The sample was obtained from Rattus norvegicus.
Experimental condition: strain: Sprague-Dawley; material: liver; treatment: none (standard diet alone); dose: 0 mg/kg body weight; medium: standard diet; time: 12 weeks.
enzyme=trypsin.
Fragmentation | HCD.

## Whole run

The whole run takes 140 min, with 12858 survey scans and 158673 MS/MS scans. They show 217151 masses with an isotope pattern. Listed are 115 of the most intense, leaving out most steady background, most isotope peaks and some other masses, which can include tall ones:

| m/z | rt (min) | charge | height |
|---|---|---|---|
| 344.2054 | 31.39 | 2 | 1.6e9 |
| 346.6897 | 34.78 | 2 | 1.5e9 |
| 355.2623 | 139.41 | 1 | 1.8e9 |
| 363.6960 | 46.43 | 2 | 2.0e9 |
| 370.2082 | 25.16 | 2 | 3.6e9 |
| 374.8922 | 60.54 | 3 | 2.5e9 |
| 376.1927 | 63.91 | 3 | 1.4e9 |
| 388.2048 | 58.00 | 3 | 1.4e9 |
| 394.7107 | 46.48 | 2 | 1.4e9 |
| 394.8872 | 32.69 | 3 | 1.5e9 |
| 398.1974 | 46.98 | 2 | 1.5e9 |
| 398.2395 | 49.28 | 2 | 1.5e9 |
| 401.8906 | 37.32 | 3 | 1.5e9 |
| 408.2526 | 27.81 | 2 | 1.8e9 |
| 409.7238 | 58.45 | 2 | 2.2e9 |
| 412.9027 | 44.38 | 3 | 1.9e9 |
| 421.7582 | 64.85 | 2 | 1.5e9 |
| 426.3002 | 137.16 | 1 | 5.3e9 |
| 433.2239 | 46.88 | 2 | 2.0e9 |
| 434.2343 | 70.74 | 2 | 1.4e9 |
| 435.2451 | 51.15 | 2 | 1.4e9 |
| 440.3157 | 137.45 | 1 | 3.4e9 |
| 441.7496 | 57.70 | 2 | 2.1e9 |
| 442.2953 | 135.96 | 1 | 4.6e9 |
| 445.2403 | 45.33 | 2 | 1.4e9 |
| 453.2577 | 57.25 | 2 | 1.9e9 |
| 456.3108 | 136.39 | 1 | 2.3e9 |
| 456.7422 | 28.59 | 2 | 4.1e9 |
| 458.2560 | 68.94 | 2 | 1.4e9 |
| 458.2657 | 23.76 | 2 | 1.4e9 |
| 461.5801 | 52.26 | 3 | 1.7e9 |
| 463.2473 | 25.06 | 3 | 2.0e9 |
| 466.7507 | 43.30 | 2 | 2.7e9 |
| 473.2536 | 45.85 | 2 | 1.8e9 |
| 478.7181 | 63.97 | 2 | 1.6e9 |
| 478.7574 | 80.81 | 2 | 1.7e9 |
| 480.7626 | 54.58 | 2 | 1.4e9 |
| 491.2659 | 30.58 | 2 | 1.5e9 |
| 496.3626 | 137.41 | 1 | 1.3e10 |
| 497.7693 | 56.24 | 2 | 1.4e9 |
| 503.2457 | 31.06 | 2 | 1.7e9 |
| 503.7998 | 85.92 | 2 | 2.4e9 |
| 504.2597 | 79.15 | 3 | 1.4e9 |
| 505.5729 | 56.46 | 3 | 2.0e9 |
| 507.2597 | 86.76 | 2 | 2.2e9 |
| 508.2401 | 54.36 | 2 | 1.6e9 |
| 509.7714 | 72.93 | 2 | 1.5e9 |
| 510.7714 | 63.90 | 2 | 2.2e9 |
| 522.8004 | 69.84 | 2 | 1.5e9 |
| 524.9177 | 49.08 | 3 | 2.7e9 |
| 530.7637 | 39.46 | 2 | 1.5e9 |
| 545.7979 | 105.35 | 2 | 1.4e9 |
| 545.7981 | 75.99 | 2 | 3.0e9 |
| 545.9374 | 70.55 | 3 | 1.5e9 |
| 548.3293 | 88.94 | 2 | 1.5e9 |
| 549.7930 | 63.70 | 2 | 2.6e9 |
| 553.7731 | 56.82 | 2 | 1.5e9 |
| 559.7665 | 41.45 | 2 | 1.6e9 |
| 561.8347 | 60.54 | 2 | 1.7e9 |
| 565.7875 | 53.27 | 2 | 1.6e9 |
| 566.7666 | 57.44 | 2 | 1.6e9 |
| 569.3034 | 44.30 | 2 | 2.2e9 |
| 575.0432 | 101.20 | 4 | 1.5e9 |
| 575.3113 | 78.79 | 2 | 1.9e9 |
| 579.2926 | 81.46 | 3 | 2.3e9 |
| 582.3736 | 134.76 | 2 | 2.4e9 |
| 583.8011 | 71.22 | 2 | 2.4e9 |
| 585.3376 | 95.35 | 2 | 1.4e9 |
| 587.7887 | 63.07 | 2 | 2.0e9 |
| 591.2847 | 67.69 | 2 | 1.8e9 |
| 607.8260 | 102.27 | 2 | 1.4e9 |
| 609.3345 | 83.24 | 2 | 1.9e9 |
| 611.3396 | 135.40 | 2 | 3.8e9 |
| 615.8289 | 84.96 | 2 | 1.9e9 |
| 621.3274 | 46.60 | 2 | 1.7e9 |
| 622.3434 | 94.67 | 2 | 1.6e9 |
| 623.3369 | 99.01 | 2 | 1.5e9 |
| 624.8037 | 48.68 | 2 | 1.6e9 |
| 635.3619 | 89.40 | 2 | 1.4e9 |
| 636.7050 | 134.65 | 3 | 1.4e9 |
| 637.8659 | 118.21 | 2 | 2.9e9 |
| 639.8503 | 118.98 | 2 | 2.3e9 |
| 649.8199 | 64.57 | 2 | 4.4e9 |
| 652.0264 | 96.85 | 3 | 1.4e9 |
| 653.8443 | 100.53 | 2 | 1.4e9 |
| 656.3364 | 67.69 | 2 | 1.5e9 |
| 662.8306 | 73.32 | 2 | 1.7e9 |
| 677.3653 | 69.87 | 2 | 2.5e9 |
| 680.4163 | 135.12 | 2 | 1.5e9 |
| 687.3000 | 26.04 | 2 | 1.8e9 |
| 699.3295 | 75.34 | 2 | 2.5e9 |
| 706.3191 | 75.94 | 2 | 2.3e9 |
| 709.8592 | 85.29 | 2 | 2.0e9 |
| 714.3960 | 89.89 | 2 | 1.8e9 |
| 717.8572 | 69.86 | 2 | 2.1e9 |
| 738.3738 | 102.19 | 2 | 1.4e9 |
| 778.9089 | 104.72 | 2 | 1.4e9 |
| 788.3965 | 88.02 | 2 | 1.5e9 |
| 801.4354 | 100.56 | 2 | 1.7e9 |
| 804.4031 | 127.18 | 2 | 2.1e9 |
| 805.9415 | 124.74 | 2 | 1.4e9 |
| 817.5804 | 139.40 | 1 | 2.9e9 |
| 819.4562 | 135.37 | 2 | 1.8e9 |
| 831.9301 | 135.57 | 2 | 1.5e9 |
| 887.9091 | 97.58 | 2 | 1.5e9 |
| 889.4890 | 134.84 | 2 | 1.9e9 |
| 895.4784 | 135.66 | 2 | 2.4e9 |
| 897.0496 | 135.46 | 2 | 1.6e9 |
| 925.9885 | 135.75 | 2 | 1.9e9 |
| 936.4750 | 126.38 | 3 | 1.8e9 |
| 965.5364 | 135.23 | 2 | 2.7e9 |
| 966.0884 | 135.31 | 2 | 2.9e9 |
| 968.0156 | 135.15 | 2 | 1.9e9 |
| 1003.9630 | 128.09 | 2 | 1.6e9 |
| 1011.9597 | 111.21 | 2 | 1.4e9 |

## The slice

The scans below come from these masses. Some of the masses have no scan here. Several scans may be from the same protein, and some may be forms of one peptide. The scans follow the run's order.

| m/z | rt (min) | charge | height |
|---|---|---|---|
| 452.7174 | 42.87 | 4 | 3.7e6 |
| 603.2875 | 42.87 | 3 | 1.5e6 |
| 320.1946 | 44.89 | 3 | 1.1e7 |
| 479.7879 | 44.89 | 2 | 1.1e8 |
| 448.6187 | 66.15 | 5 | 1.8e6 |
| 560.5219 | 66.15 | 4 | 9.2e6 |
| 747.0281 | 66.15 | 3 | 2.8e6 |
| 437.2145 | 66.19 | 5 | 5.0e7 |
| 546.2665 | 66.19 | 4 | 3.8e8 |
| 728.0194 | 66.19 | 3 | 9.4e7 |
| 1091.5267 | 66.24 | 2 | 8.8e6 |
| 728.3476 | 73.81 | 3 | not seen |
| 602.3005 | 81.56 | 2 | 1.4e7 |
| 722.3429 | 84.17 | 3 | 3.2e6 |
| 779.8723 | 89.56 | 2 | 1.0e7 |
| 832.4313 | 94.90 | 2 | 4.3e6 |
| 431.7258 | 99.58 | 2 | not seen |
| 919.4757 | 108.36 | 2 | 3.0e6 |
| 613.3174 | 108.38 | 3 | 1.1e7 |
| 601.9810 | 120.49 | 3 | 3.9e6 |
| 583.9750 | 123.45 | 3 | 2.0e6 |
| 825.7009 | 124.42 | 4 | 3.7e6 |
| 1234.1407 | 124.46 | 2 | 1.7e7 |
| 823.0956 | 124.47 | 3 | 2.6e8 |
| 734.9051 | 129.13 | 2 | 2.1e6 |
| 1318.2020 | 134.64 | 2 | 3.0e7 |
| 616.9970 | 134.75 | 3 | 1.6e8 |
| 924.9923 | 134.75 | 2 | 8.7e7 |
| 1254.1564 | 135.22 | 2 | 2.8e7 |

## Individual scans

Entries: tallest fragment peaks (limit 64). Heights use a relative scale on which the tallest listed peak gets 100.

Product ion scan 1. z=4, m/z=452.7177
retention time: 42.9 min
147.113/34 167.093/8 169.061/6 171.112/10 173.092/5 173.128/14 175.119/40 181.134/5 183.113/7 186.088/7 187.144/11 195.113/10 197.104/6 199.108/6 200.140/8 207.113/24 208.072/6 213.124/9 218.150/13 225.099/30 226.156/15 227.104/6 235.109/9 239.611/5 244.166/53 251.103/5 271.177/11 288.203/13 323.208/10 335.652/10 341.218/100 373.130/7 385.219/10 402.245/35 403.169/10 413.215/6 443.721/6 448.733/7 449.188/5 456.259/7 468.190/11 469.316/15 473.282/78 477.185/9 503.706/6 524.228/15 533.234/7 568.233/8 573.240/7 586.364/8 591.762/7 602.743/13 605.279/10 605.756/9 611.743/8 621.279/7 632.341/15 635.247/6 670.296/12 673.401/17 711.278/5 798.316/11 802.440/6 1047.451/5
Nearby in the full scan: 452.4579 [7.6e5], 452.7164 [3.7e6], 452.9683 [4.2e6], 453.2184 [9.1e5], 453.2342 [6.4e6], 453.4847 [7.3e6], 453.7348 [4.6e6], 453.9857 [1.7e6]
First choice: SHGSHEYHAESIANIR, 99%
Source protein: Pyruvate kinase PKLR (Pklr, P12928)
Peak annotations:
175.119,y_1
288.203,y_2
402.245,y_3
473.282,y_4
586.364,y_5
673.401,y_6
802.440,y_7
225.099,b_2
635.247,b_6
798.316,b_7
468.190,b_8^2
503.706,b_9^2
568.233,b_10^2
611.743,b_11^2
271.177,y_2-NH3
385.219,y_3-NH3
456.259,y_4-NH3
602.743,b_11-H2O^2
197.104,a_2

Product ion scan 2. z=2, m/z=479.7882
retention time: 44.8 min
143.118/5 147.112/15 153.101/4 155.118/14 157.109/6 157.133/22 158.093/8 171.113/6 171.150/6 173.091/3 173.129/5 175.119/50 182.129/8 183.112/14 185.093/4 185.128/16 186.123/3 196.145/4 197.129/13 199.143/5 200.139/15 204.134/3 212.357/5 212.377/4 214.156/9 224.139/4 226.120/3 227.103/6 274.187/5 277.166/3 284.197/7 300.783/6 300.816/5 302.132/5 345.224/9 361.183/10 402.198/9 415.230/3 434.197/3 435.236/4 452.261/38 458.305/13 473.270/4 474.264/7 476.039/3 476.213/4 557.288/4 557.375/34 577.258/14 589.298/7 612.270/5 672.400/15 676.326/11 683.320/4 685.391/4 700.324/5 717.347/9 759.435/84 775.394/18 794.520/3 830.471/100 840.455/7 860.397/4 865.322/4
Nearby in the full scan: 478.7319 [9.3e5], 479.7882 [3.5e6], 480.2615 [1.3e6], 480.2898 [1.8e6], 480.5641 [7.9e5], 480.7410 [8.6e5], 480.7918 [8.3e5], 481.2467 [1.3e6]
First choice: KASDVLAVR, 99%
Source protein: Pyruvate kinase PKLR (Pklr, P12928)
Peak annotations:
175.119,y_1
274.187,y_2
345.224,y_3
458.305,y_4
557.375,y_5
672.400,y_6
759.435,y_7
830.471,y_8
200.139,b_2
402.198,b_4
685.391,b_7
157.109,y_1-H2O
158.093,y_1-NH3
182.129,b_2-H2O
183.112,b_2-NH3
143.118,AV-CO internal
157.133,LA-CO internal
171.113,AV internal
185.128,LA internal
284.197,VLA internal
302.132,SDV internal

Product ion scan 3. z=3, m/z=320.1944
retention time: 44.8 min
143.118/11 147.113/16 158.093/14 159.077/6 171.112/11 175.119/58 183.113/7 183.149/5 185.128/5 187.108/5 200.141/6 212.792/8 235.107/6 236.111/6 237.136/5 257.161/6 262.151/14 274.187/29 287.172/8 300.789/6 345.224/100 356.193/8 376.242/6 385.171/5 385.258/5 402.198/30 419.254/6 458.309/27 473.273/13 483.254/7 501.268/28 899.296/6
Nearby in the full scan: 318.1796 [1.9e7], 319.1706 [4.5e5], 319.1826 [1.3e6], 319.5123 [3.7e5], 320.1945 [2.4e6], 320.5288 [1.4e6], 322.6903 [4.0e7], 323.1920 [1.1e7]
Same neutral mass as scan 2, at another charge and at about the same time. Recurring here: scan 2's b_2, b_4, y_1, y_2, y_3 and y_4.
First choice: KASDVLAVR, 99%
Source protein: Pyruvate kinase PKLR (Pklr, P12928)
Peak annotations:
175.119,y_1
274.187,y_2
345.224,y_3
458.309,y_4
200.141,b_2
287.172,b_3
402.198,b_4
501.268,b_5
158.093,y_1-NH3
257.161,y_2-NH3
183.113,b_2-NH3
385.171,b_4-NH3
483.254,b_5-H2O
473.273,a_5
143.118,AV-CO internal
159.077,AS internal
171.112,AV internal
185.128,LA internal

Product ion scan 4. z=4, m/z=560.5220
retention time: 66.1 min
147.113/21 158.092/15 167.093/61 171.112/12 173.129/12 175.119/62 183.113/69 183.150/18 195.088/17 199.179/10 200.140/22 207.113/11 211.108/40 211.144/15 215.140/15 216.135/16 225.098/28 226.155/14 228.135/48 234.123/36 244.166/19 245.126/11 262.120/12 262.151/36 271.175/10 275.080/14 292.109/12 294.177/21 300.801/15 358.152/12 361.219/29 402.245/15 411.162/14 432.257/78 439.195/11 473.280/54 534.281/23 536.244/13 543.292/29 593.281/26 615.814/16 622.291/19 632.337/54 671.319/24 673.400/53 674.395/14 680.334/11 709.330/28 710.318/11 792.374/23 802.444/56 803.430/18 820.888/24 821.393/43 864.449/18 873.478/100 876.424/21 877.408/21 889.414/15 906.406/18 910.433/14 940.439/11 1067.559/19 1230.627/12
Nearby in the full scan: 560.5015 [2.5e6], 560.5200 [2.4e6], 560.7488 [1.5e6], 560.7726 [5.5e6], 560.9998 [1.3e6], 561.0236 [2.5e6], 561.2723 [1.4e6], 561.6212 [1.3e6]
Compared with scan 1, this peptide measures about 431.22 Da heavier. Recurring here: scan 1's y_1, y_3, y_4, y_6 and y_7.
First choice: LNFSHGSHEYH[+57.0215]AESIANIR, 90%
Source protein: Pyruvate kinase PKLR (Pklr, P12928)
Peak annotations:
175.119,y_1
402.245,y_3
473.280,y_4
673.400,y_6
802.444,y_7
873.478,y_8
1067.559,y_9
534.281,y_9^2
1230.627,y_10
615.814,y_10^2
680.334,y_11^2
792.374,y_13^2
820.888,y_14^2
889.414,y_15^2
593.281,y_15^3
622.291,y_16^3
671.319,y_17^3
709.330,y_18^3
228.135,b_2
158.092,y_1-NH3
271.175,y_2-NH3
211.108,b_2-NH3
710.318,b_12-H2O^2
200.140,a_2
167.093,HG-CO internal
195.088,HG internal
225.098,SH internal
234.123,NF-CO internal
262.120,NF internal
358.152,YH[+57.0215] internal
411.162,GSHE internal
821.393,y_14^2 iso1

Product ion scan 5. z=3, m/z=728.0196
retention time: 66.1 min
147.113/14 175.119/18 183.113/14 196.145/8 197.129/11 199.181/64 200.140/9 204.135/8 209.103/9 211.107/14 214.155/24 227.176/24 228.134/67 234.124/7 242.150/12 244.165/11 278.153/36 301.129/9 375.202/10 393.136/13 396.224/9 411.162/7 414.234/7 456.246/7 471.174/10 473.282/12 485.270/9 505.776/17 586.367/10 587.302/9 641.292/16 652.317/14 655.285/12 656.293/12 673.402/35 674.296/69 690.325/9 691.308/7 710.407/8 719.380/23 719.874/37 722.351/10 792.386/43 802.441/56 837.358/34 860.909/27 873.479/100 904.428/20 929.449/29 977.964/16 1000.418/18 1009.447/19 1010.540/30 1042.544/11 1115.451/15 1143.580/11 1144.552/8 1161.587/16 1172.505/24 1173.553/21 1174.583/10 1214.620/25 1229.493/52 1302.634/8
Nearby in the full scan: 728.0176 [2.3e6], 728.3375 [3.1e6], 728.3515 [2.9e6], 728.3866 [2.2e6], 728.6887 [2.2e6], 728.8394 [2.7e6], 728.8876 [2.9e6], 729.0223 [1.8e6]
Compared with scan 4, this peptide measures about 57.02 Da lighter. The peaks in common include that scan's b_2, y_1, y_4, y_6, y_7 and y_8. Shifted by that mass, divided by the ion's charge: scan 4's y_9 to 1010.540, y_9^2 to 505.776, y_10^2 to 587.302, y_14^2 to 792.386, y_15^2 to 860.909.
First choice: LNFSHGSHEYHAESIANIR, 99%
Source protein: Pyruvate kinase PKLR (Pklr, P12928)
Peak annotations:
175.119,y_1
473.282,y_4
586.367,y_5
673.402,y_6
802.441,y_7
873.479,y_8
1010.540,y_9
505.776,y_9^2
587.302,y_10^2
1302.634,y_11
792.386,y_14^2
860.909,y_15^2
904.428,y_16^2
977.964,y_17^2
690.325,y_18^3
228.134,b_2
375.202,b_3
1009.447,b_9
1172.505,b_10
655.285,b_11^2
211.107,b_2-NH3
200.140,a_2
722.351,precursor-NH3^3
209.103,HA internal
301.129,YH internal
411.162,GSHE internal
Further peaks fit a co-eluting peptide: IINDYYPEEDGK, charge 2, m/z 728.34; its peaks: y_1 147.113, y_2 204.135, b_2 227.176, b_4 456.246, y_6 674.296, y_7 837.358, y_9 1115.451, y_10 1229.493

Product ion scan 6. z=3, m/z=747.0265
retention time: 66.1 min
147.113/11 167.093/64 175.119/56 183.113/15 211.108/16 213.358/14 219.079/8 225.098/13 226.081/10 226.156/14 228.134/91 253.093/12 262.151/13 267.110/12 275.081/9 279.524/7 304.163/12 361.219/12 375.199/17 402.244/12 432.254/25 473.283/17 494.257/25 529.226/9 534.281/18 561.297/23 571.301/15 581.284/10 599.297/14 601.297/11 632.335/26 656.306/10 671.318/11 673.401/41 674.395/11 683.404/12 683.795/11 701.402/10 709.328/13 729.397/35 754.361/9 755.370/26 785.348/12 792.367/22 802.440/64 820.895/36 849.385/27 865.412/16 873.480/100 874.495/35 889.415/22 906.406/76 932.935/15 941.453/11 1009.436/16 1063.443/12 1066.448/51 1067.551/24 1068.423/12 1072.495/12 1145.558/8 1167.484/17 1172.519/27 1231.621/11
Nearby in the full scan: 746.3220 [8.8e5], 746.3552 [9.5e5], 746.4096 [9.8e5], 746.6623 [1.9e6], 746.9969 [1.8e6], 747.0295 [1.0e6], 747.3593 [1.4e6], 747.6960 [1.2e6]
Same neutral mass as scan 4, at another charge and at about the same time. Shared peaks include scan 4's y_7, y_8, y_9, y_9^2, y_13^2, y_14^2, y_15^2 and y_18^3.
First choice: LNFSHGSHEYH[+57.0215]AESIANIR, 90%
Source protein: Pyruvate kinase PKLR (Pklr, P12928)
Peak annotations:
175.119,y_1
402.244,y_3
473.283,y_4
673.401,y_6
802.440,y_7
873.480,y_8
1067.551,y_9
534.281,y_9^2
792.367,y_13^2
820.895,y_14^2
889.415,y_15^2
932.935,y_16^2
709.328,y_18^3
228.134,b_2
375.199,b_3
599.297,b_5
656.306,b_6
1009.436,b_9
1172.519,b_10
683.795,b_11^2
671.318,y_11-H2O^2
211.108,b_2-NH3
581.284,b_5-H2O
571.301,a_5
225.098,SH internal
267.110,HE internal

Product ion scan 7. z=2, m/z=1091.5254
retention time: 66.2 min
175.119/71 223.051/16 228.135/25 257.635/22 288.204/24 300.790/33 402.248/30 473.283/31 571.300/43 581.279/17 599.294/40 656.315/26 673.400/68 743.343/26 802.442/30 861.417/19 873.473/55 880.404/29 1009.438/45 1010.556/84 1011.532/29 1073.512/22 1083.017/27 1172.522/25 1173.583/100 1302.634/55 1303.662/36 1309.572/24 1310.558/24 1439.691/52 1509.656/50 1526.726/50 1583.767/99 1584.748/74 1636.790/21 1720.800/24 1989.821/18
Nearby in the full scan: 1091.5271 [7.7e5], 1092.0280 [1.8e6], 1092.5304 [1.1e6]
Same neutral mass as scan 5, at another charge and at about the same time. Shared peaks include scan 5's b_10, y_1, y_4, y_6, y_7, y_8, y_9 and y_11.
First choice: LNFSHGSHEYHAESIANIR, 99%
Source protein: Pyruvate kinase PKLR (Pklr, P12928)
Peak annotations:
175.119,y_1
288.204,y_2
402.248,y_3
473.283,y_4
673.400,y_6
802.442,y_7
873.473,y_8
1010.556,y_9
1173.583,y_10
1302.634,y_11
1439.691,y_12
1526.726,y_13
1583.767,y_14
1720.800,y_15
228.135,b_2
599.294,b_5
656.315,b_6
743.343,b_7
880.404,b_8
1009.438,b_9
1172.522,b_10
1309.572,b_11
1509.656,b_13
581.279,b_5-H2O
571.300,a_5
1083.017,precursor-NH3^2

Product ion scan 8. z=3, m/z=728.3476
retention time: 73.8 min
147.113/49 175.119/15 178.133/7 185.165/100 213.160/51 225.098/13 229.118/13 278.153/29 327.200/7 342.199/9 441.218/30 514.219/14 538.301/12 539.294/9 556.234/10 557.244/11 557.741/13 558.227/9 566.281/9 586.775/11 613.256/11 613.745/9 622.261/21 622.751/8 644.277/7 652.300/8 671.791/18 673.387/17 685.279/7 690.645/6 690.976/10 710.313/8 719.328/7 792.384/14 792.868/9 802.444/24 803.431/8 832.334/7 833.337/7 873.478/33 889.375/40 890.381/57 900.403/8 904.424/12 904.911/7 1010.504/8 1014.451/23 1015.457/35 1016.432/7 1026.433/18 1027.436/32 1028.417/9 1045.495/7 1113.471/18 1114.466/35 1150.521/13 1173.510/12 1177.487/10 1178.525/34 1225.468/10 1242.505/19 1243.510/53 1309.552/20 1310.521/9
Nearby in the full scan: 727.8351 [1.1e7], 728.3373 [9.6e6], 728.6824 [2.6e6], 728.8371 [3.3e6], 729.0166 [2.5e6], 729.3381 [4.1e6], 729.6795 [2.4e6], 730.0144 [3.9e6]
Relative to scan 5, this peptide measures about 0.98 Da heavier. Recurring here: scan 5's y_1, y_6, y_7, y_8, y_14^2 and y_16^2. Shifted by that mass: that scan's b_2 to 229.118, b_10 to 1173.510.
First choice: LN[+0.9840]FSHGSHEYHAESIANIR, 90%
Source protein: Pyruvate kinase PKLR (Pklr, P12928)
Peak annotations:
175.119,y_1
673.387,y_6
802.444,y_7
873.478,y_8
792.384,y_14^2
904.424,y_16^2
229.118,b_2
1173.510,b_10

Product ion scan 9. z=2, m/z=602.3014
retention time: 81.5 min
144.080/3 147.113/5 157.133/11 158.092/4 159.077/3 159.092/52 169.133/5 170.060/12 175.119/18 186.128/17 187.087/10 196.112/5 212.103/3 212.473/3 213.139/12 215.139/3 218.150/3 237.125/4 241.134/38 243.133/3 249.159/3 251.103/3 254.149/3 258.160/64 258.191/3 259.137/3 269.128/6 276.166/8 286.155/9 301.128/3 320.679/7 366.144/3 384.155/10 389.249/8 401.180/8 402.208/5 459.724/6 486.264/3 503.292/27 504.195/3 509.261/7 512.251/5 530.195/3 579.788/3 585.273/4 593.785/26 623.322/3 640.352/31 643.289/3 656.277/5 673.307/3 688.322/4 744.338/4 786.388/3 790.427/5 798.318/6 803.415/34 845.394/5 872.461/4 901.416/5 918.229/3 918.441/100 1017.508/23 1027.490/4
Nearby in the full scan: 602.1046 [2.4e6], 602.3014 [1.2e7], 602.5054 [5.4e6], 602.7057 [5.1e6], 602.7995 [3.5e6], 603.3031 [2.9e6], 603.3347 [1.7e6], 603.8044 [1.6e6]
First choice: WVDYHNITR, 99%
Source protein: Pyruvate kinase PKLR (Pklr, P12928)
Peak annotations:
175.119,y_1
276.166,y_2
389.249,y_3
503.292,y_4
640.352,y_5
320.679,y_5^2
803.415,y_6
402.208,y_6^2
918.441,y_7
459.724,y_7^2
1017.508,y_8
509.261,y_8^2
286.155,b_2
401.180,b_3
158.092,y_1-NH3
259.137,y_2-NH3
486.264,y_4-NH3
623.322,y_5-NH3
786.388,y_6-NH3
901.416,y_7-NH3
798.318,b_6-NH3
258.160,a_2
593.785,precursor-NH3^2
215.139,IT internal
301.128,YH internal
530.195,DYHN internal
159.092,W immonium

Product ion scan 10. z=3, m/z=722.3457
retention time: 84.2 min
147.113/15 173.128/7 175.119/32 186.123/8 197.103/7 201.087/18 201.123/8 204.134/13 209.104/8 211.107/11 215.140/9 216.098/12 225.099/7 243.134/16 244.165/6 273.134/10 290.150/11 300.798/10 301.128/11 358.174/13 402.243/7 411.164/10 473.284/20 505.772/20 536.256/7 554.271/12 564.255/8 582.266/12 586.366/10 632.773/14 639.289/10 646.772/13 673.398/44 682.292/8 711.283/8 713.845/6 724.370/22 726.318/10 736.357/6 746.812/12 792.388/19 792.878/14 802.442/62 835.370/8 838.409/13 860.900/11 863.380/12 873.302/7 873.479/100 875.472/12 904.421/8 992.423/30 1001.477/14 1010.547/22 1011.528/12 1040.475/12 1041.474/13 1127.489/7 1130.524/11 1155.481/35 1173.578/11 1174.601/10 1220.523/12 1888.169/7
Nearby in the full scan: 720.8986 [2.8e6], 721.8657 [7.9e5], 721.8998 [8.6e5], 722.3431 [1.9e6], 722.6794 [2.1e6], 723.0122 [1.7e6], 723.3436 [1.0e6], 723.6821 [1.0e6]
Compared with scan 7, the neutral mass is about 17.02 Da lighter. The peaks in common include that scan's y_1, y_3, y_4, y_6, y_7, y_8, y_9 and y_10. Moved by the same mass: scan 7's b_5 to 582.266, b_6 to 639.289, b_7 to 726.318, b_8 to 863.380, b_9 to 992.423.
First choice: LN[-17.0265]FSHGSHEYHAESIANIR, 75% or something unlisted, 25%
Source protein: Pyruvate kinase PKLR (Pklr, P12928), if the peptide is right
Peak annotations:
175.119,y_1
402.243,y_3
473.284,y_4
586.366,y_5
673.398,y_6
802.442,y_7
873.479,y_8
1010.547,y_9
505.772,y_9^2
1173.578,y_10
792.388,y_14^2
860.900,y_15^2
904.421,y_16^2
211.107,b_2
358.174,b_3
582.266,b_5
639.289,b_6
726.318,b_7
863.380,b_8
992.423,b_9
1155.481,b_10
646.772,b_11^2
682.292,b_12^2
746.812,b_13^2
564.255,b_5-H2O
554.271,a_5
1127.489,a_10
173.128,SI-CO internal
197.103,SH-CO internal
201.087,AE internal
201.123,SI internal
209.104,HA internal
225.099,SH internal
273.134,YH-CO internal
301.128,YH internal
411.164,GSHE internal

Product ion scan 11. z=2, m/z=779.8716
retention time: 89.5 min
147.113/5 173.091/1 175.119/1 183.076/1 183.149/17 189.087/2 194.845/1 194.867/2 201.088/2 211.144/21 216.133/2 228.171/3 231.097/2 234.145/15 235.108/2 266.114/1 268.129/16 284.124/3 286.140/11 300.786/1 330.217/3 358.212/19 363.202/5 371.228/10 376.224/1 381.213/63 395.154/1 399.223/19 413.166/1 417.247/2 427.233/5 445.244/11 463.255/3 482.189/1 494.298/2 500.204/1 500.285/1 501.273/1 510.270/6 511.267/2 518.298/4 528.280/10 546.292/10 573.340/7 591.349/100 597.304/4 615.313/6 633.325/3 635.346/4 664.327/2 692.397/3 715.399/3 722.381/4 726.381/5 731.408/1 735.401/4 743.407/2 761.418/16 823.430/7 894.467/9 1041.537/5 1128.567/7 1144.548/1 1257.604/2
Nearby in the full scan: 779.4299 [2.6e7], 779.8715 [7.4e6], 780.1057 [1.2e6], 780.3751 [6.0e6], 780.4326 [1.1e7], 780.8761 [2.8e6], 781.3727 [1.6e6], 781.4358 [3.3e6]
First choice: EATESFATSPLSYR, 90%
Source protein: Pyruvate kinase PKLR (Pklr, P12928)
Peak annotations:
175.119,y_1
635.346,y_5
722.381,y_6
823.430,y_7
894.467,y_8
1041.537,y_9
1128.567,y_10
1257.604,y_11
201.088,b_2
183.076,b_2-H2O
284.124,b_3-H2O
413.166,b_4-H2O
500.204,b_5-H2O
173.091,a_2

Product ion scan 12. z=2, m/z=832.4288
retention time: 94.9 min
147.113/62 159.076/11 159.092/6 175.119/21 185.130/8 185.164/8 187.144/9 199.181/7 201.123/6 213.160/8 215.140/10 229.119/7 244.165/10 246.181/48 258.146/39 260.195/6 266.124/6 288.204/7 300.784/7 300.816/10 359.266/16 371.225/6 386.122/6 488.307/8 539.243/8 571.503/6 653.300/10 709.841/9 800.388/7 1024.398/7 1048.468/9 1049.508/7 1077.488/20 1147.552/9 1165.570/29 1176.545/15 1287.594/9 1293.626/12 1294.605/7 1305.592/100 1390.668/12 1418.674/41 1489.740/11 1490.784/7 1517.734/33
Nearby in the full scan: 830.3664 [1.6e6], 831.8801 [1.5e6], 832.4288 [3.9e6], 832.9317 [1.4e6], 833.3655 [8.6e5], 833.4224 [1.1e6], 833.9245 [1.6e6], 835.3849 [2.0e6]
First choice: TGVLQGGPESEVEIVK with a sodium ion in place of a proton (+21.982 Da) (unlocalised), 90%
Source protein: Pyruvate kinase PKLR (Pklr, P12928)
Peak annotations:
147.113,y_1
246.181,y_2
359.266,y_3
488.307,y_4
1165.570,y_11
1293.626,y_12
159.076,b_2
258.146,b_3
371.225,b_4
1077.488,b_11
1176.545,b_12
1305.592,b_13
1418.674,b_14
1517.734,b_15
1147.552,y_11-H2O
1287.594,b_13-H2O
1489.740,a_15
185.164,VL-CO internal
201.123,EV-CO internal
213.160,VL internal
229.119,EV internal

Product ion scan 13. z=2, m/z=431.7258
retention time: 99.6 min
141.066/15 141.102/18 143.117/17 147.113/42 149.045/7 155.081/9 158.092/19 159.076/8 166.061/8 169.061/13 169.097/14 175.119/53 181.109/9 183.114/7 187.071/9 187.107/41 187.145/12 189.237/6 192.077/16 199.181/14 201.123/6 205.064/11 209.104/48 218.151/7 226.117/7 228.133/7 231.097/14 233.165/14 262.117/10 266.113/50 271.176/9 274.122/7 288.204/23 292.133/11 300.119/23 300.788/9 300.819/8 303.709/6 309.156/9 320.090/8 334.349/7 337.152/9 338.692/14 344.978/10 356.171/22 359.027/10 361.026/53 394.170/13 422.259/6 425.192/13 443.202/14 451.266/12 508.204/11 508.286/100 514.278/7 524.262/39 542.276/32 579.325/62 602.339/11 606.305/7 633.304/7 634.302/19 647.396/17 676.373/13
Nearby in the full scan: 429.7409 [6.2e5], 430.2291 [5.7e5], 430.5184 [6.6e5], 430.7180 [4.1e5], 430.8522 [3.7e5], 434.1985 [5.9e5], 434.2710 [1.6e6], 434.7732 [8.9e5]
First choice: EGPAGYLR, 99%
Source protein: a variant or close relative of Pyruvate kinase PKLR (Pklr, P12928)
Peak annotations:
175.119,y_1
288.204,y_2
451.266,y_3
508.286,y_4
579.325,y_5
676.373,y_6
338.692,y_6^2
187.071,b_2
158.092,y_1-NH3
271.176,y_2-NH3
169.061,b_2-H2O
266.113,b_3-H2O
337.152,b_4-H2O
394.170,b_5-H2O
159.076,a_2
226.117,GPA internal

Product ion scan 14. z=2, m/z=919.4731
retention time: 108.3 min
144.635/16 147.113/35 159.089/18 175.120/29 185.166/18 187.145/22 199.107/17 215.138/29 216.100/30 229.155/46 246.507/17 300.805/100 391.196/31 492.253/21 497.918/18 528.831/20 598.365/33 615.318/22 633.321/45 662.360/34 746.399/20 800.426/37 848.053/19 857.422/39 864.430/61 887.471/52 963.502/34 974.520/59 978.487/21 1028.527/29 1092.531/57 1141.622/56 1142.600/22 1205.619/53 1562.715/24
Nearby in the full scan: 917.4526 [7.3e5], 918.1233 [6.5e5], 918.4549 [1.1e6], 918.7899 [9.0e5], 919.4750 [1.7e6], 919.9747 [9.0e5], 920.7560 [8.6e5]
First choice: KFDEILEVSDGIM[+15.9949]VAR, 99%
Source protein: Pyruvate kinase PKLR (Pklr, P12928)
Peak annotations:
175.120,y_1
492.253,y_4
662.360,y_6
864.430,y_8
963.502,y_9
1092.531,y_10
1205.619,y_11
391.196,b_3
633.321,b_5
746.399,b_6
974.520,b_8
598.365,y_6-CH4SO
800.426,y_8-CH4SO
1028.527,y_10-CH4SO
1141.622,y_11-CH4SO
615.318,b_5-H2O
887.471,precursor-CH4SO^2

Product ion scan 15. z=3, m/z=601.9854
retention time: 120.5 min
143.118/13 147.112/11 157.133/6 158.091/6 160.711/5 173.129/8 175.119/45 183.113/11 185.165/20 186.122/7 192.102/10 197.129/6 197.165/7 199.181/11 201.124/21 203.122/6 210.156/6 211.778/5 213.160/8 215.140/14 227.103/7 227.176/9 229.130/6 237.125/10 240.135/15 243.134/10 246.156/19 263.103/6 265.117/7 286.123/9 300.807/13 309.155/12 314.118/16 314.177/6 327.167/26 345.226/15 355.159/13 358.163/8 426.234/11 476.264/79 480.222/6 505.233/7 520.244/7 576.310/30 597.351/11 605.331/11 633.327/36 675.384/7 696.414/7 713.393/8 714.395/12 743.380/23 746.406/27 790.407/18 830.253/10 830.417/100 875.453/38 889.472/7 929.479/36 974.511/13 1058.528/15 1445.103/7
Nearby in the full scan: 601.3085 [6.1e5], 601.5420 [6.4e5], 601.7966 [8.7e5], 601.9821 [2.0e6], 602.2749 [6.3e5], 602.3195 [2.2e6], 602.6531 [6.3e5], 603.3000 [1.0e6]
Relative to scan 14, the neutral mass is about 34.00 Da lighter. Recurring here: that scan's b_5, b_6, b_8 and y_1. Shifted by that mass: that scan's y_8 to 830.417, y_10 to 1058.528.
First choice: KFDEILEVSD[-18.0106]GIMVAR, 85% or something unlisted, 15%
Source protein: Pyruvate kinase PKLR (Pklr, P12928)
Peak annotations:
175.119,y_1
246.156,y_2
345.226,y_3
476.264,y_4
743.380,y_7
830.417,y_8
929.479,y_9
1058.528,y_10
520.244,b_4
633.327,b_5
746.406,b_6
875.453,b_7
974.511,b_8
158.091,y_1-NH3
229.130,y_2-NH3
605.331,a_5
199.181,IL-CO internal
215.140,EI-CO internal
227.176,IL internal
243.134,EI internal
263.103,FD internal
355.159,SD[-18.0106]GI internal
358.163,DEI internal

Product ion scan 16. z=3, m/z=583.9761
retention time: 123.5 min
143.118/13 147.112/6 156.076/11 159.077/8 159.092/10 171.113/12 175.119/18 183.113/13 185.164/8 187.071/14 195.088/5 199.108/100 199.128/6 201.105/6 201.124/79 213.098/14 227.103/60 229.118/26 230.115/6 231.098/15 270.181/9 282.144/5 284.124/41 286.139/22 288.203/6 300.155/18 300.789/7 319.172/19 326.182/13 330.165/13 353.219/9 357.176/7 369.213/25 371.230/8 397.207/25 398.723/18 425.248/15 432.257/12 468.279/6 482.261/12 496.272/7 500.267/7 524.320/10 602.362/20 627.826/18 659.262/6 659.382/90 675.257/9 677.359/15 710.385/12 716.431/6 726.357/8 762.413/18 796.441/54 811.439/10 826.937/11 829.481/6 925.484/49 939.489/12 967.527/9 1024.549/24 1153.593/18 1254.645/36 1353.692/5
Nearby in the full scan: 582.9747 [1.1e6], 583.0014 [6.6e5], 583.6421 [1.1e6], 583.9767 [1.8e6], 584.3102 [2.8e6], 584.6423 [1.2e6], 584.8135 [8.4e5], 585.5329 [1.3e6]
First choice: PEGLVTEVEHGGILGSR, 99%
Source protein: Pyruvate kinase PKLR (Pklr, P12928)
Peak annotations:
175.119,y_1
319.172,y_3
432.257,y_4
602.362,y_6
659.382,y_7
796.441,y_8
398.723,y_8^2
925.484,y_9
1024.549,y_10
1153.593,y_11
1254.645,y_12
627.826,y_12^2
677.359,y_13^2
762.413,y_15^2
826.937,y_16^2
227.103,b_2
284.124,b_3
397.207,b_4
496.272,b_5
199.108,a_2
369.213,a_4
468.279,a_5
143.118,GL-CO internal
159.077,EG-CO internal
171.113,GL internal
183.113,VT-H2O internal
187.071,EG internal
195.088,HG internal
201.124,VT internal
229.118,EV internal
231.098,TE internal
270.181,GLV internal
282.144,EGL-H2O internal
300.155,EGL internal
330.165,VTE internal
371.230,GLVT internal

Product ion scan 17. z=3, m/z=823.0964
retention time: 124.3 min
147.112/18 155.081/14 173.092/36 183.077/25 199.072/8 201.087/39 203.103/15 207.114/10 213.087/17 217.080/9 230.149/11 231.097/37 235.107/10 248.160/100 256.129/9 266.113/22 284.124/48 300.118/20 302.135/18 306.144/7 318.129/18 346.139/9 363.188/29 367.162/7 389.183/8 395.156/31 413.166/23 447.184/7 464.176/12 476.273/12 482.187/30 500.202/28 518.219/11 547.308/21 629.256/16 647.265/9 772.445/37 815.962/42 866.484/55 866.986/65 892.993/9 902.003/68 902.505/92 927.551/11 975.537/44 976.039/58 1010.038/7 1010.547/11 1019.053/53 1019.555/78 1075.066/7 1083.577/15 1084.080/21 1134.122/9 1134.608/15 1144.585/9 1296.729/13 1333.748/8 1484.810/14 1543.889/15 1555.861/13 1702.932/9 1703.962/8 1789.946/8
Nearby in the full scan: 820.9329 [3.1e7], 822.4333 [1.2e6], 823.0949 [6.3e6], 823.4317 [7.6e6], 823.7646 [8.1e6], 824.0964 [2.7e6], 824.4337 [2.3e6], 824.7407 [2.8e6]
First choice: EATESFATSPLSYRPVAIALDTK, 99%
Source protein: Pyruvate kinase PKLR (Pklr, P12928)
Peak annotations:
147.112,y_1
248.160,y_2
363.188,y_3
476.273,y_4
547.308,y_5
927.551,y_9
1333.748,y_12
1543.889,y_14
772.445,y_14^2
815.962,y_15^2
866.484,y_16^2
902.003,y_17^2
975.537,y_18^2
1019.053,y_19^2
1083.577,y_20^2
201.087,b_2
302.135,b_3
230.149,y_2-H2O
892.993,y_17-H2O^2
1010.547,y_19-NH3^2
1075.066,y_20-NH3^2
183.077,b_2-H2O
284.124,b_3-H2O
413.166,b_4-H2O
500.202,b_5-H2O
647.265,b_6-H2O
173.092,a_2
199.072,ES-H2O internal
203.103,TE-CO internal
207.114,SF-CO internal
213.087,TE-H2O internal
217.080,ES internal
231.097,TE internal
235.107,SF internal
300.118,TES-H2O internal
306.144,SFA internal
318.129,TES internal
866.986,y_16^2 iso1
902.505,y_17^2 iso1
976.039,y_18^2 iso1
1019.555,y_19^2 iso1
1084.080,y_20^2 iso1

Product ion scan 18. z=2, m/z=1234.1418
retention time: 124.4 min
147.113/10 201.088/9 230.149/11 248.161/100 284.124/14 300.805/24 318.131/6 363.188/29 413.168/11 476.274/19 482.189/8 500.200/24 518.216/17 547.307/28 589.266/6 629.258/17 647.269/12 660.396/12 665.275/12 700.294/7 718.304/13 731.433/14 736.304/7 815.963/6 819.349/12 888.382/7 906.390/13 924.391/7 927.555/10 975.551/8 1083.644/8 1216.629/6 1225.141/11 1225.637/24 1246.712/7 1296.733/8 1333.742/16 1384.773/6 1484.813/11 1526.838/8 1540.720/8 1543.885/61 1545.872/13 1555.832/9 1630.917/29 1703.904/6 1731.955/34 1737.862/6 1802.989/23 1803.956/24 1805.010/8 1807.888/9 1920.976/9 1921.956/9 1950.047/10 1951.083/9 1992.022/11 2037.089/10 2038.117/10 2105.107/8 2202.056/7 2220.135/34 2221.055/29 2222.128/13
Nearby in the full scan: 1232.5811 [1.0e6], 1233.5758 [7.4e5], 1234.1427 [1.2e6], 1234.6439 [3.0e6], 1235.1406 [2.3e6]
Same neutral mass as scan 17, in a different charge state and at about the same time. The peaks in common include scan 17's y_3, y_4, y_5, y_9, y_12, y_14, y_15^2 and y_18^2.
First choice: EATESFATSPLSYRPVAIALDTK, 99%
Source protein: Pyruvate kinase PKLR (Pklr, P12928)
Peak annotations:
147.113,y_1
248.161,y_2
363.188,y_3
476.274,y_4
547.307,y_5
660.396,y_6
731.433,y_7
927.555,y_9
1083.644,y_10
1246.712,y_11
1333.742,y_12
1543.885,y_14
1630.917,y_15
815.963,y_15^2
1731.955,y_16
1802.989,y_17
1950.047,y_18
975.551,y_18^2
2037.089,y_19
201.088,b_2
518.216,b_5
665.275,b_6
736.304,b_7
924.391,b_9
1540.720,b_14
1807.888,b_17
1920.976,b_18
1992.022,b_19
2105.107,b_20
2220.135,b_21
230.149,y_2-H2O
1526.838,y_14-NH3
284.124,b_3-H2O
413.168,b_4-H2O
500.200,b_5-H2O
647.269,b_6-H2O
718.304,b_7-H2O
819.349,b_8-H2O
906.390,b_9-H2O
1225.141,precursor-H2O^2
1225.637,precursor-NH3^2
318.131,TES internal

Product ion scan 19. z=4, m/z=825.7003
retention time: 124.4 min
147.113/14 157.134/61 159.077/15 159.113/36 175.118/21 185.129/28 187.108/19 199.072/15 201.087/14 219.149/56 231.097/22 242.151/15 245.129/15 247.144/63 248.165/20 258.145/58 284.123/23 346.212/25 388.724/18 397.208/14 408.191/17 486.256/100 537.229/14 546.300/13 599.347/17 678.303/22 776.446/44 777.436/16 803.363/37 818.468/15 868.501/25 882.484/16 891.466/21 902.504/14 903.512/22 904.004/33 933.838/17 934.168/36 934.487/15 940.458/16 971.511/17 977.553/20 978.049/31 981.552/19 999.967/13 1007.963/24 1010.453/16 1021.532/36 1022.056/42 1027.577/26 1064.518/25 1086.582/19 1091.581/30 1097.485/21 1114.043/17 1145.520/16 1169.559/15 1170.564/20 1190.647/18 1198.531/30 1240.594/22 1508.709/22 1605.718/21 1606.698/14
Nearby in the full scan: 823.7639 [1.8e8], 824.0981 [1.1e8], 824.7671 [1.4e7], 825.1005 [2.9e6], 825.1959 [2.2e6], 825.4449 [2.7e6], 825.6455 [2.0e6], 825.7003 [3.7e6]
First choice: TGVLQGGPESEVEIVKGSQVLVTVDPKFQTR isolated at M+2, 80% or TGVLQGGPESEVEIVKGSQ[+0.9840]VLVTVDPKFQTR isolated at M+1, 5%
The extra dalton could be deamidation or an isotope peak.
Source protein: Pyruvate kinase PKLR (Pklr, P12928)
Peak annotations for the leading candidate:
175.118,y_1
776.446,y_6
388.724,y_6^2
891.466,y_7
1091.581,y_9
546.300,y_9^2
1190.647,y_10
933.838,y_26^3
159.077,b_2
258.145,b_3
934.168,y_26^3 iso1

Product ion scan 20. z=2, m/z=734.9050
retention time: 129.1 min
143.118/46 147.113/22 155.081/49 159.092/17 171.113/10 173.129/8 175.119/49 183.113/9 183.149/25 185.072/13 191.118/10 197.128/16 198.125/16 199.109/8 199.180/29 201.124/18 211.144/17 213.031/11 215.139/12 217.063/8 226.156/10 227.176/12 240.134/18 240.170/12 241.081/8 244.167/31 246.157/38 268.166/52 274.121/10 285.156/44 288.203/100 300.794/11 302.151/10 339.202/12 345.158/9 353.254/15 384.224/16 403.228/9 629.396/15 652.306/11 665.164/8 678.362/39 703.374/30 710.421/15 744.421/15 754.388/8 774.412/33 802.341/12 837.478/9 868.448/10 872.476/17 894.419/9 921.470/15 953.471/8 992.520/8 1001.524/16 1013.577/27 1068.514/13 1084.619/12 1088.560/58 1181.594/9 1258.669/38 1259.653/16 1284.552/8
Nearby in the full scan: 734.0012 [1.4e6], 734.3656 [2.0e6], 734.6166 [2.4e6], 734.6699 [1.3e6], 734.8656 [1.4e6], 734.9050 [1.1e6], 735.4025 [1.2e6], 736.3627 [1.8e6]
First choice: LPGLSEQDLLDLR, 99%
Source protein: Pyruvate kinase PKLR (Pklr, P12928)
Peak annotations:
175.119,y_1
288.203,y_2
403.228,y_3
629.396,y_5
744.421,y_6
872.476,y_7
1001.524,y_8
1088.560,y_9
1258.669,y_11
678.362,y_12^2
211.144,b_2
268.166,b_3
1181.594,b_11
183.149,a_2
240.170,a_3

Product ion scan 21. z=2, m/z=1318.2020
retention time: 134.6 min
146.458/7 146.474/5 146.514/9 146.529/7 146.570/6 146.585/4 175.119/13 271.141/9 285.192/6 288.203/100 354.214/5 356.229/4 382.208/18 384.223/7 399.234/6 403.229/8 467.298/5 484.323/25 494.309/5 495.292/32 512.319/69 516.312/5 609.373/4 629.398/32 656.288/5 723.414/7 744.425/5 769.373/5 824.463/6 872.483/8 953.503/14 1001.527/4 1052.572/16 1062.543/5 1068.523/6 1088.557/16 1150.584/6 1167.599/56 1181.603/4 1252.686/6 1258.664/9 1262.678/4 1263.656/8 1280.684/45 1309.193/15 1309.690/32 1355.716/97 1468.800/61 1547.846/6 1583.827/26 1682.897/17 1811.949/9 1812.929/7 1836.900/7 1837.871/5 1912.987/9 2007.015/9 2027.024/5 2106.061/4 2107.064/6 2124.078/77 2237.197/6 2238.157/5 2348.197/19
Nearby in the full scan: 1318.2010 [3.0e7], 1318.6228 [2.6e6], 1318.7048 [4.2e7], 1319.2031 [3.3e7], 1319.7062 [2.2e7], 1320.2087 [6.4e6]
Compared with scan 20, this peptide measures about 1166.59 Da heavier. The peaks in common include scan 20's y_2, y_3, y_5, y_6, y_7, y_8, y_9 and y_11. Moved by the same mass: scan 20's b_11 to 2348.197 (b_22 here).
First choice: KGVNLPNTEVDLPGLSEQDLLDLR, 99%
Source protein: Pyruvate kinase PKLR (Pklr, P12928)
Peak annotations:
175.119,y_1
288.203,y_2
403.229,y_3
516.312,y_4
629.398,y_5
744.425,y_6
872.483,y_7
1001.527,y_8
1088.557,y_9
1258.664,y_11
1355.716,y_12
1468.800,y_13
1583.827,y_14
1682.897,y_15
1811.949,y_16
1912.987,y_17
2027.024,y_18
2124.078,y_19
1062.543,y_19^2
285.192,b_3
399.234,b_4
512.319,b_5
609.373,b_6
723.414,b_7
824.463,b_8
953.503,b_9
1052.572,b_10
1167.599,b_11
1280.684,b_12
1547.846,b_15
2007.015,b_19
2348.197,b_22
2106.061,y_19-H2O
2107.064,y_19-NH3
382.208,b_4-NH3
494.309,b_5-H2O
495.292,b_5-NH3
1150.584,b_11-NH3
1262.678,b_12-H2O
1263.656,b_12-NH3
484.323,a_5
1252.686,a_12
1309.193,precursor-H2O^2
1309.690,precursor-NH3^2
271.141,GVN internal
384.223,GVNL internal
656.288,PNTEVD internal

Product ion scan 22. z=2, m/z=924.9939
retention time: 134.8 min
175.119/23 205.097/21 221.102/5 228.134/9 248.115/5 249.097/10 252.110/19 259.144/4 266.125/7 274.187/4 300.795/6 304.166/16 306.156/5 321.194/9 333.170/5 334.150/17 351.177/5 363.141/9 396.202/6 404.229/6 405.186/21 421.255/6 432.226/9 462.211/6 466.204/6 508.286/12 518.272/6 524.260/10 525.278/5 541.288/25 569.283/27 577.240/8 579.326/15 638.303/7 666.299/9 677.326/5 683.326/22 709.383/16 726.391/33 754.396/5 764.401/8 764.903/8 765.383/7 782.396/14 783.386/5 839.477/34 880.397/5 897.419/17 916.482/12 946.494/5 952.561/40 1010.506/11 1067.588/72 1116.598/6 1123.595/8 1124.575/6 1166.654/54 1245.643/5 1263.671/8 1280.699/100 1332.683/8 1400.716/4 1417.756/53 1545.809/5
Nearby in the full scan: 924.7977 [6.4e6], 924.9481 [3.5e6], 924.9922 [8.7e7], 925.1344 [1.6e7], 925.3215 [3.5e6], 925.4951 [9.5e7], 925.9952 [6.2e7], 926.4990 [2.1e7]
First choice: FGVQHNVDIIFASFVR, 99%
Source protein: Pyruvate kinase PKLR (Pklr, P12928)
Peak annotations:
175.119,y_1
274.187,y_2
421.255,y_3
508.286,y_4
579.326,y_5
726.391,y_6
839.477,y_7
952.561,y_8
1067.588,y_9
1166.654,y_10
1280.699,y_11
1417.756,y_12
709.383,y_12^2
1545.809,y_13
205.097,b_2
304.166,b_3
432.226,b_4
569.283,b_5
683.326,b_6
782.396,b_7
897.419,b_8
1010.506,b_9
1123.595,b_10
404.229,y_3-NH3
1263.671,y_11-NH3
764.401,y_13-H2O^2
764.903,y_13-NH3^2
666.299,b_6-NH3
880.397,b_8-NH3
541.288,a_5
754.396,a_7
916.482,precursor-NH3^2
228.134,VQ internal
252.110,HN internal
266.125,QH internal
351.177,HNV internal
466.204,HNVD internal

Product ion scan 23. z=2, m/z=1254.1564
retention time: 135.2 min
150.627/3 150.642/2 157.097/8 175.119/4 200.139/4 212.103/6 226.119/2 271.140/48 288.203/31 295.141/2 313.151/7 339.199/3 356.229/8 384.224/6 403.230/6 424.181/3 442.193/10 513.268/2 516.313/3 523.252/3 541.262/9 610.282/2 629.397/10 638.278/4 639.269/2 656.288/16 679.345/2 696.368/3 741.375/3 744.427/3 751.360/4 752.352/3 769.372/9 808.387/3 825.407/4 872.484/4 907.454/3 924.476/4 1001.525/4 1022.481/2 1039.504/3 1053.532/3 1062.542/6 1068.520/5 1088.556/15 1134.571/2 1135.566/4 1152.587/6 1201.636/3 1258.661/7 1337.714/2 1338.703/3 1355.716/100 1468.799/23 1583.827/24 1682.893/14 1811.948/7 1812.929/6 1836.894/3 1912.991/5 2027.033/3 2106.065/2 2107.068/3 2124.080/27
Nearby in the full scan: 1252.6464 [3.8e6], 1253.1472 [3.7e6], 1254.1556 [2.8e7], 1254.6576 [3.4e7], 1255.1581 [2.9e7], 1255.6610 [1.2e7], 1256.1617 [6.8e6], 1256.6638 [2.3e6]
Against scan 21, this peptide measures about 128.09 Da lighter. The peaks in common include that scan's y_13, y_14, y_15, y_16, y_17, y_18, y_19 and y_19^2. Shifted by that mass: that scan's b_3 to 157.097 (b_2 here), b_4 to 271.140 (b_3 here), b_5 to 384.224 (b_4 here), b_8 to 696.368 (b_7 here), b_9 to 825.407 (b_8 here).
First choice: GVNLPNTEVDLPGLSEQDLLDLR, 99%
Source protein: Pyruvate kinase PKLR (Pklr, P12928)
Peak annotations:
175.119,y_1
288.203,y_2
403.230,y_3
516.313,y_4
629.397,y_5
744.427,y_6
872.484,y_7
1001.525,y_8
1088.556,y_9
1201.636,y_10
1258.661,y_11
1355.716,y_12
1468.799,y_13
1583.827,y_14
1682.893,y_15
1811.948,y_16
1912.991,y_17
2027.033,y_18
2124.080,y_19
1062.542,y_19^2
157.097,b_2
271.140,b_3
384.224,b_4
696.368,b_7
825.407,b_8
924.476,b_9
1039.504,b_10
1152.587,b_11
1337.714,y_12-H2O
2106.065,y_19-H2O
2107.068,y_19-NH3
1053.532,y_19-H2O^2
679.345,b_7-NH3
808.387,b_8-NH3
907.454,b_9-NH3
1022.481,b_10-NH3
1134.571,b_11-H2O
1135.566,b_11-NH3
356.229,a_4
212.103,PN internal
295.141,PNT-H2O internal
313.151,PNT internal
442.193,PNTE internal
541.262,PNTEV internal
656.288,PNTEVD internal

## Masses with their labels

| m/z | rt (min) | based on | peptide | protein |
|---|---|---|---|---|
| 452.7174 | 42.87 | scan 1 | SHGSHEYHAESIANIR | Pklr |
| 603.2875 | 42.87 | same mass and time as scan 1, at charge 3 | SHGSHEYHAESIANIR | Pklr |
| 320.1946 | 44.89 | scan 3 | KASDVLAVR | Pklr |
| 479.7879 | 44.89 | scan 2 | KASDVLAVR | Pklr |
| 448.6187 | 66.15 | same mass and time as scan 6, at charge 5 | LNFSHGSHEYH[+57.0215]AESIANIR | Pklr |
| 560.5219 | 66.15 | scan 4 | LNFSHGSHEYH[+57.0215]AESIANIR | Pklr |
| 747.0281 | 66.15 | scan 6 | LNFSHGSHEYH[+57.0215]AESIANIR | Pklr |
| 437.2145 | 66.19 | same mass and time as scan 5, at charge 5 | LNFSHGSHEYHAESIANIR | Pklr |
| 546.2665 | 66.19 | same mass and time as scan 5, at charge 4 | LNFSHGSHEYHAESIANIR | Pklr |
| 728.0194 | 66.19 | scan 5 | LNFSHGSHEYHAESIANIR | Pklr |
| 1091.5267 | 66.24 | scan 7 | LNFSHGSHEYHAESIANIR | Pklr |
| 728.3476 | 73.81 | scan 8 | LN[+0.9840]FSHGSHEYHAESIANIR | Pklr |
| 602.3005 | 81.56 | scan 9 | WVDYHNITR | Pklr |
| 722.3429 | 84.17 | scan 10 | LN[-17.0265]FSHGSHEYHAESIANIR (uncertain) | Pklr, if the peptide is right |
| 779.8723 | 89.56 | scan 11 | EATESFATSPLSYR | Pklr |
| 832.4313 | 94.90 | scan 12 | TGVLQGGPESEVEIVK plus a sodium ion in place of a proton (+21.982 Da), site not determined | Pklr |
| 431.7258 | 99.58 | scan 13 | EGPAGYLR | a variant or close relative of Pklr |
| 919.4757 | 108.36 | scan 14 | KFDEILEVSDGIM[+15.9949]VAR | Pklr |
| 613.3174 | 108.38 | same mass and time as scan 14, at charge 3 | KFDEILEVSDGIM[+15.9949]VAR | Pklr |
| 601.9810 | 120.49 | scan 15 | KFDEILEVSD[-18.0106]GIMVAR | Pklr |
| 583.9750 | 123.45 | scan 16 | PEGLVTEVEHGGILGSR | Pklr |
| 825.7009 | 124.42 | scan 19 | TGVLQGGPESEVEIVKGSQVLVTVDPKFQTR isolated at M+2 (uncertain) | Pklr |
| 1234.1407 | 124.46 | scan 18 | EATESFATSPLSYRPVAIALDTK | Pklr |
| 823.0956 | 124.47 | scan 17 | EATESFATSPLSYRPVAIALDTK | Pklr |
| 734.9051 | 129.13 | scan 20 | LPGLSEQDLLDLR | Pklr |
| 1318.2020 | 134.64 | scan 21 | KGVNLPNTEVDLPGLSEQDLLDLR | Pklr |
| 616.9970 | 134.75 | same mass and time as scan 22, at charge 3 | FGVQHNVDIIFASFVR | Pklr |
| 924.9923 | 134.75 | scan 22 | FGVQHNVDIIFASFVR | Pklr |
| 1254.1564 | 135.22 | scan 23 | GVNLPNTEVDLPGLSEQDLLDLR | Pklr |

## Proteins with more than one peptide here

- Scans 1, 2, 3, 4, 5, 6, 7, 8, 9, 11, 12, 13, 14, 15, 16, 17, 18, 19, 20, 21, 22 and 23: 15 peptides of Pyruvate kinase PKLR (Pklr, P12928) or of its close relatives. Scan 10 may belong here too.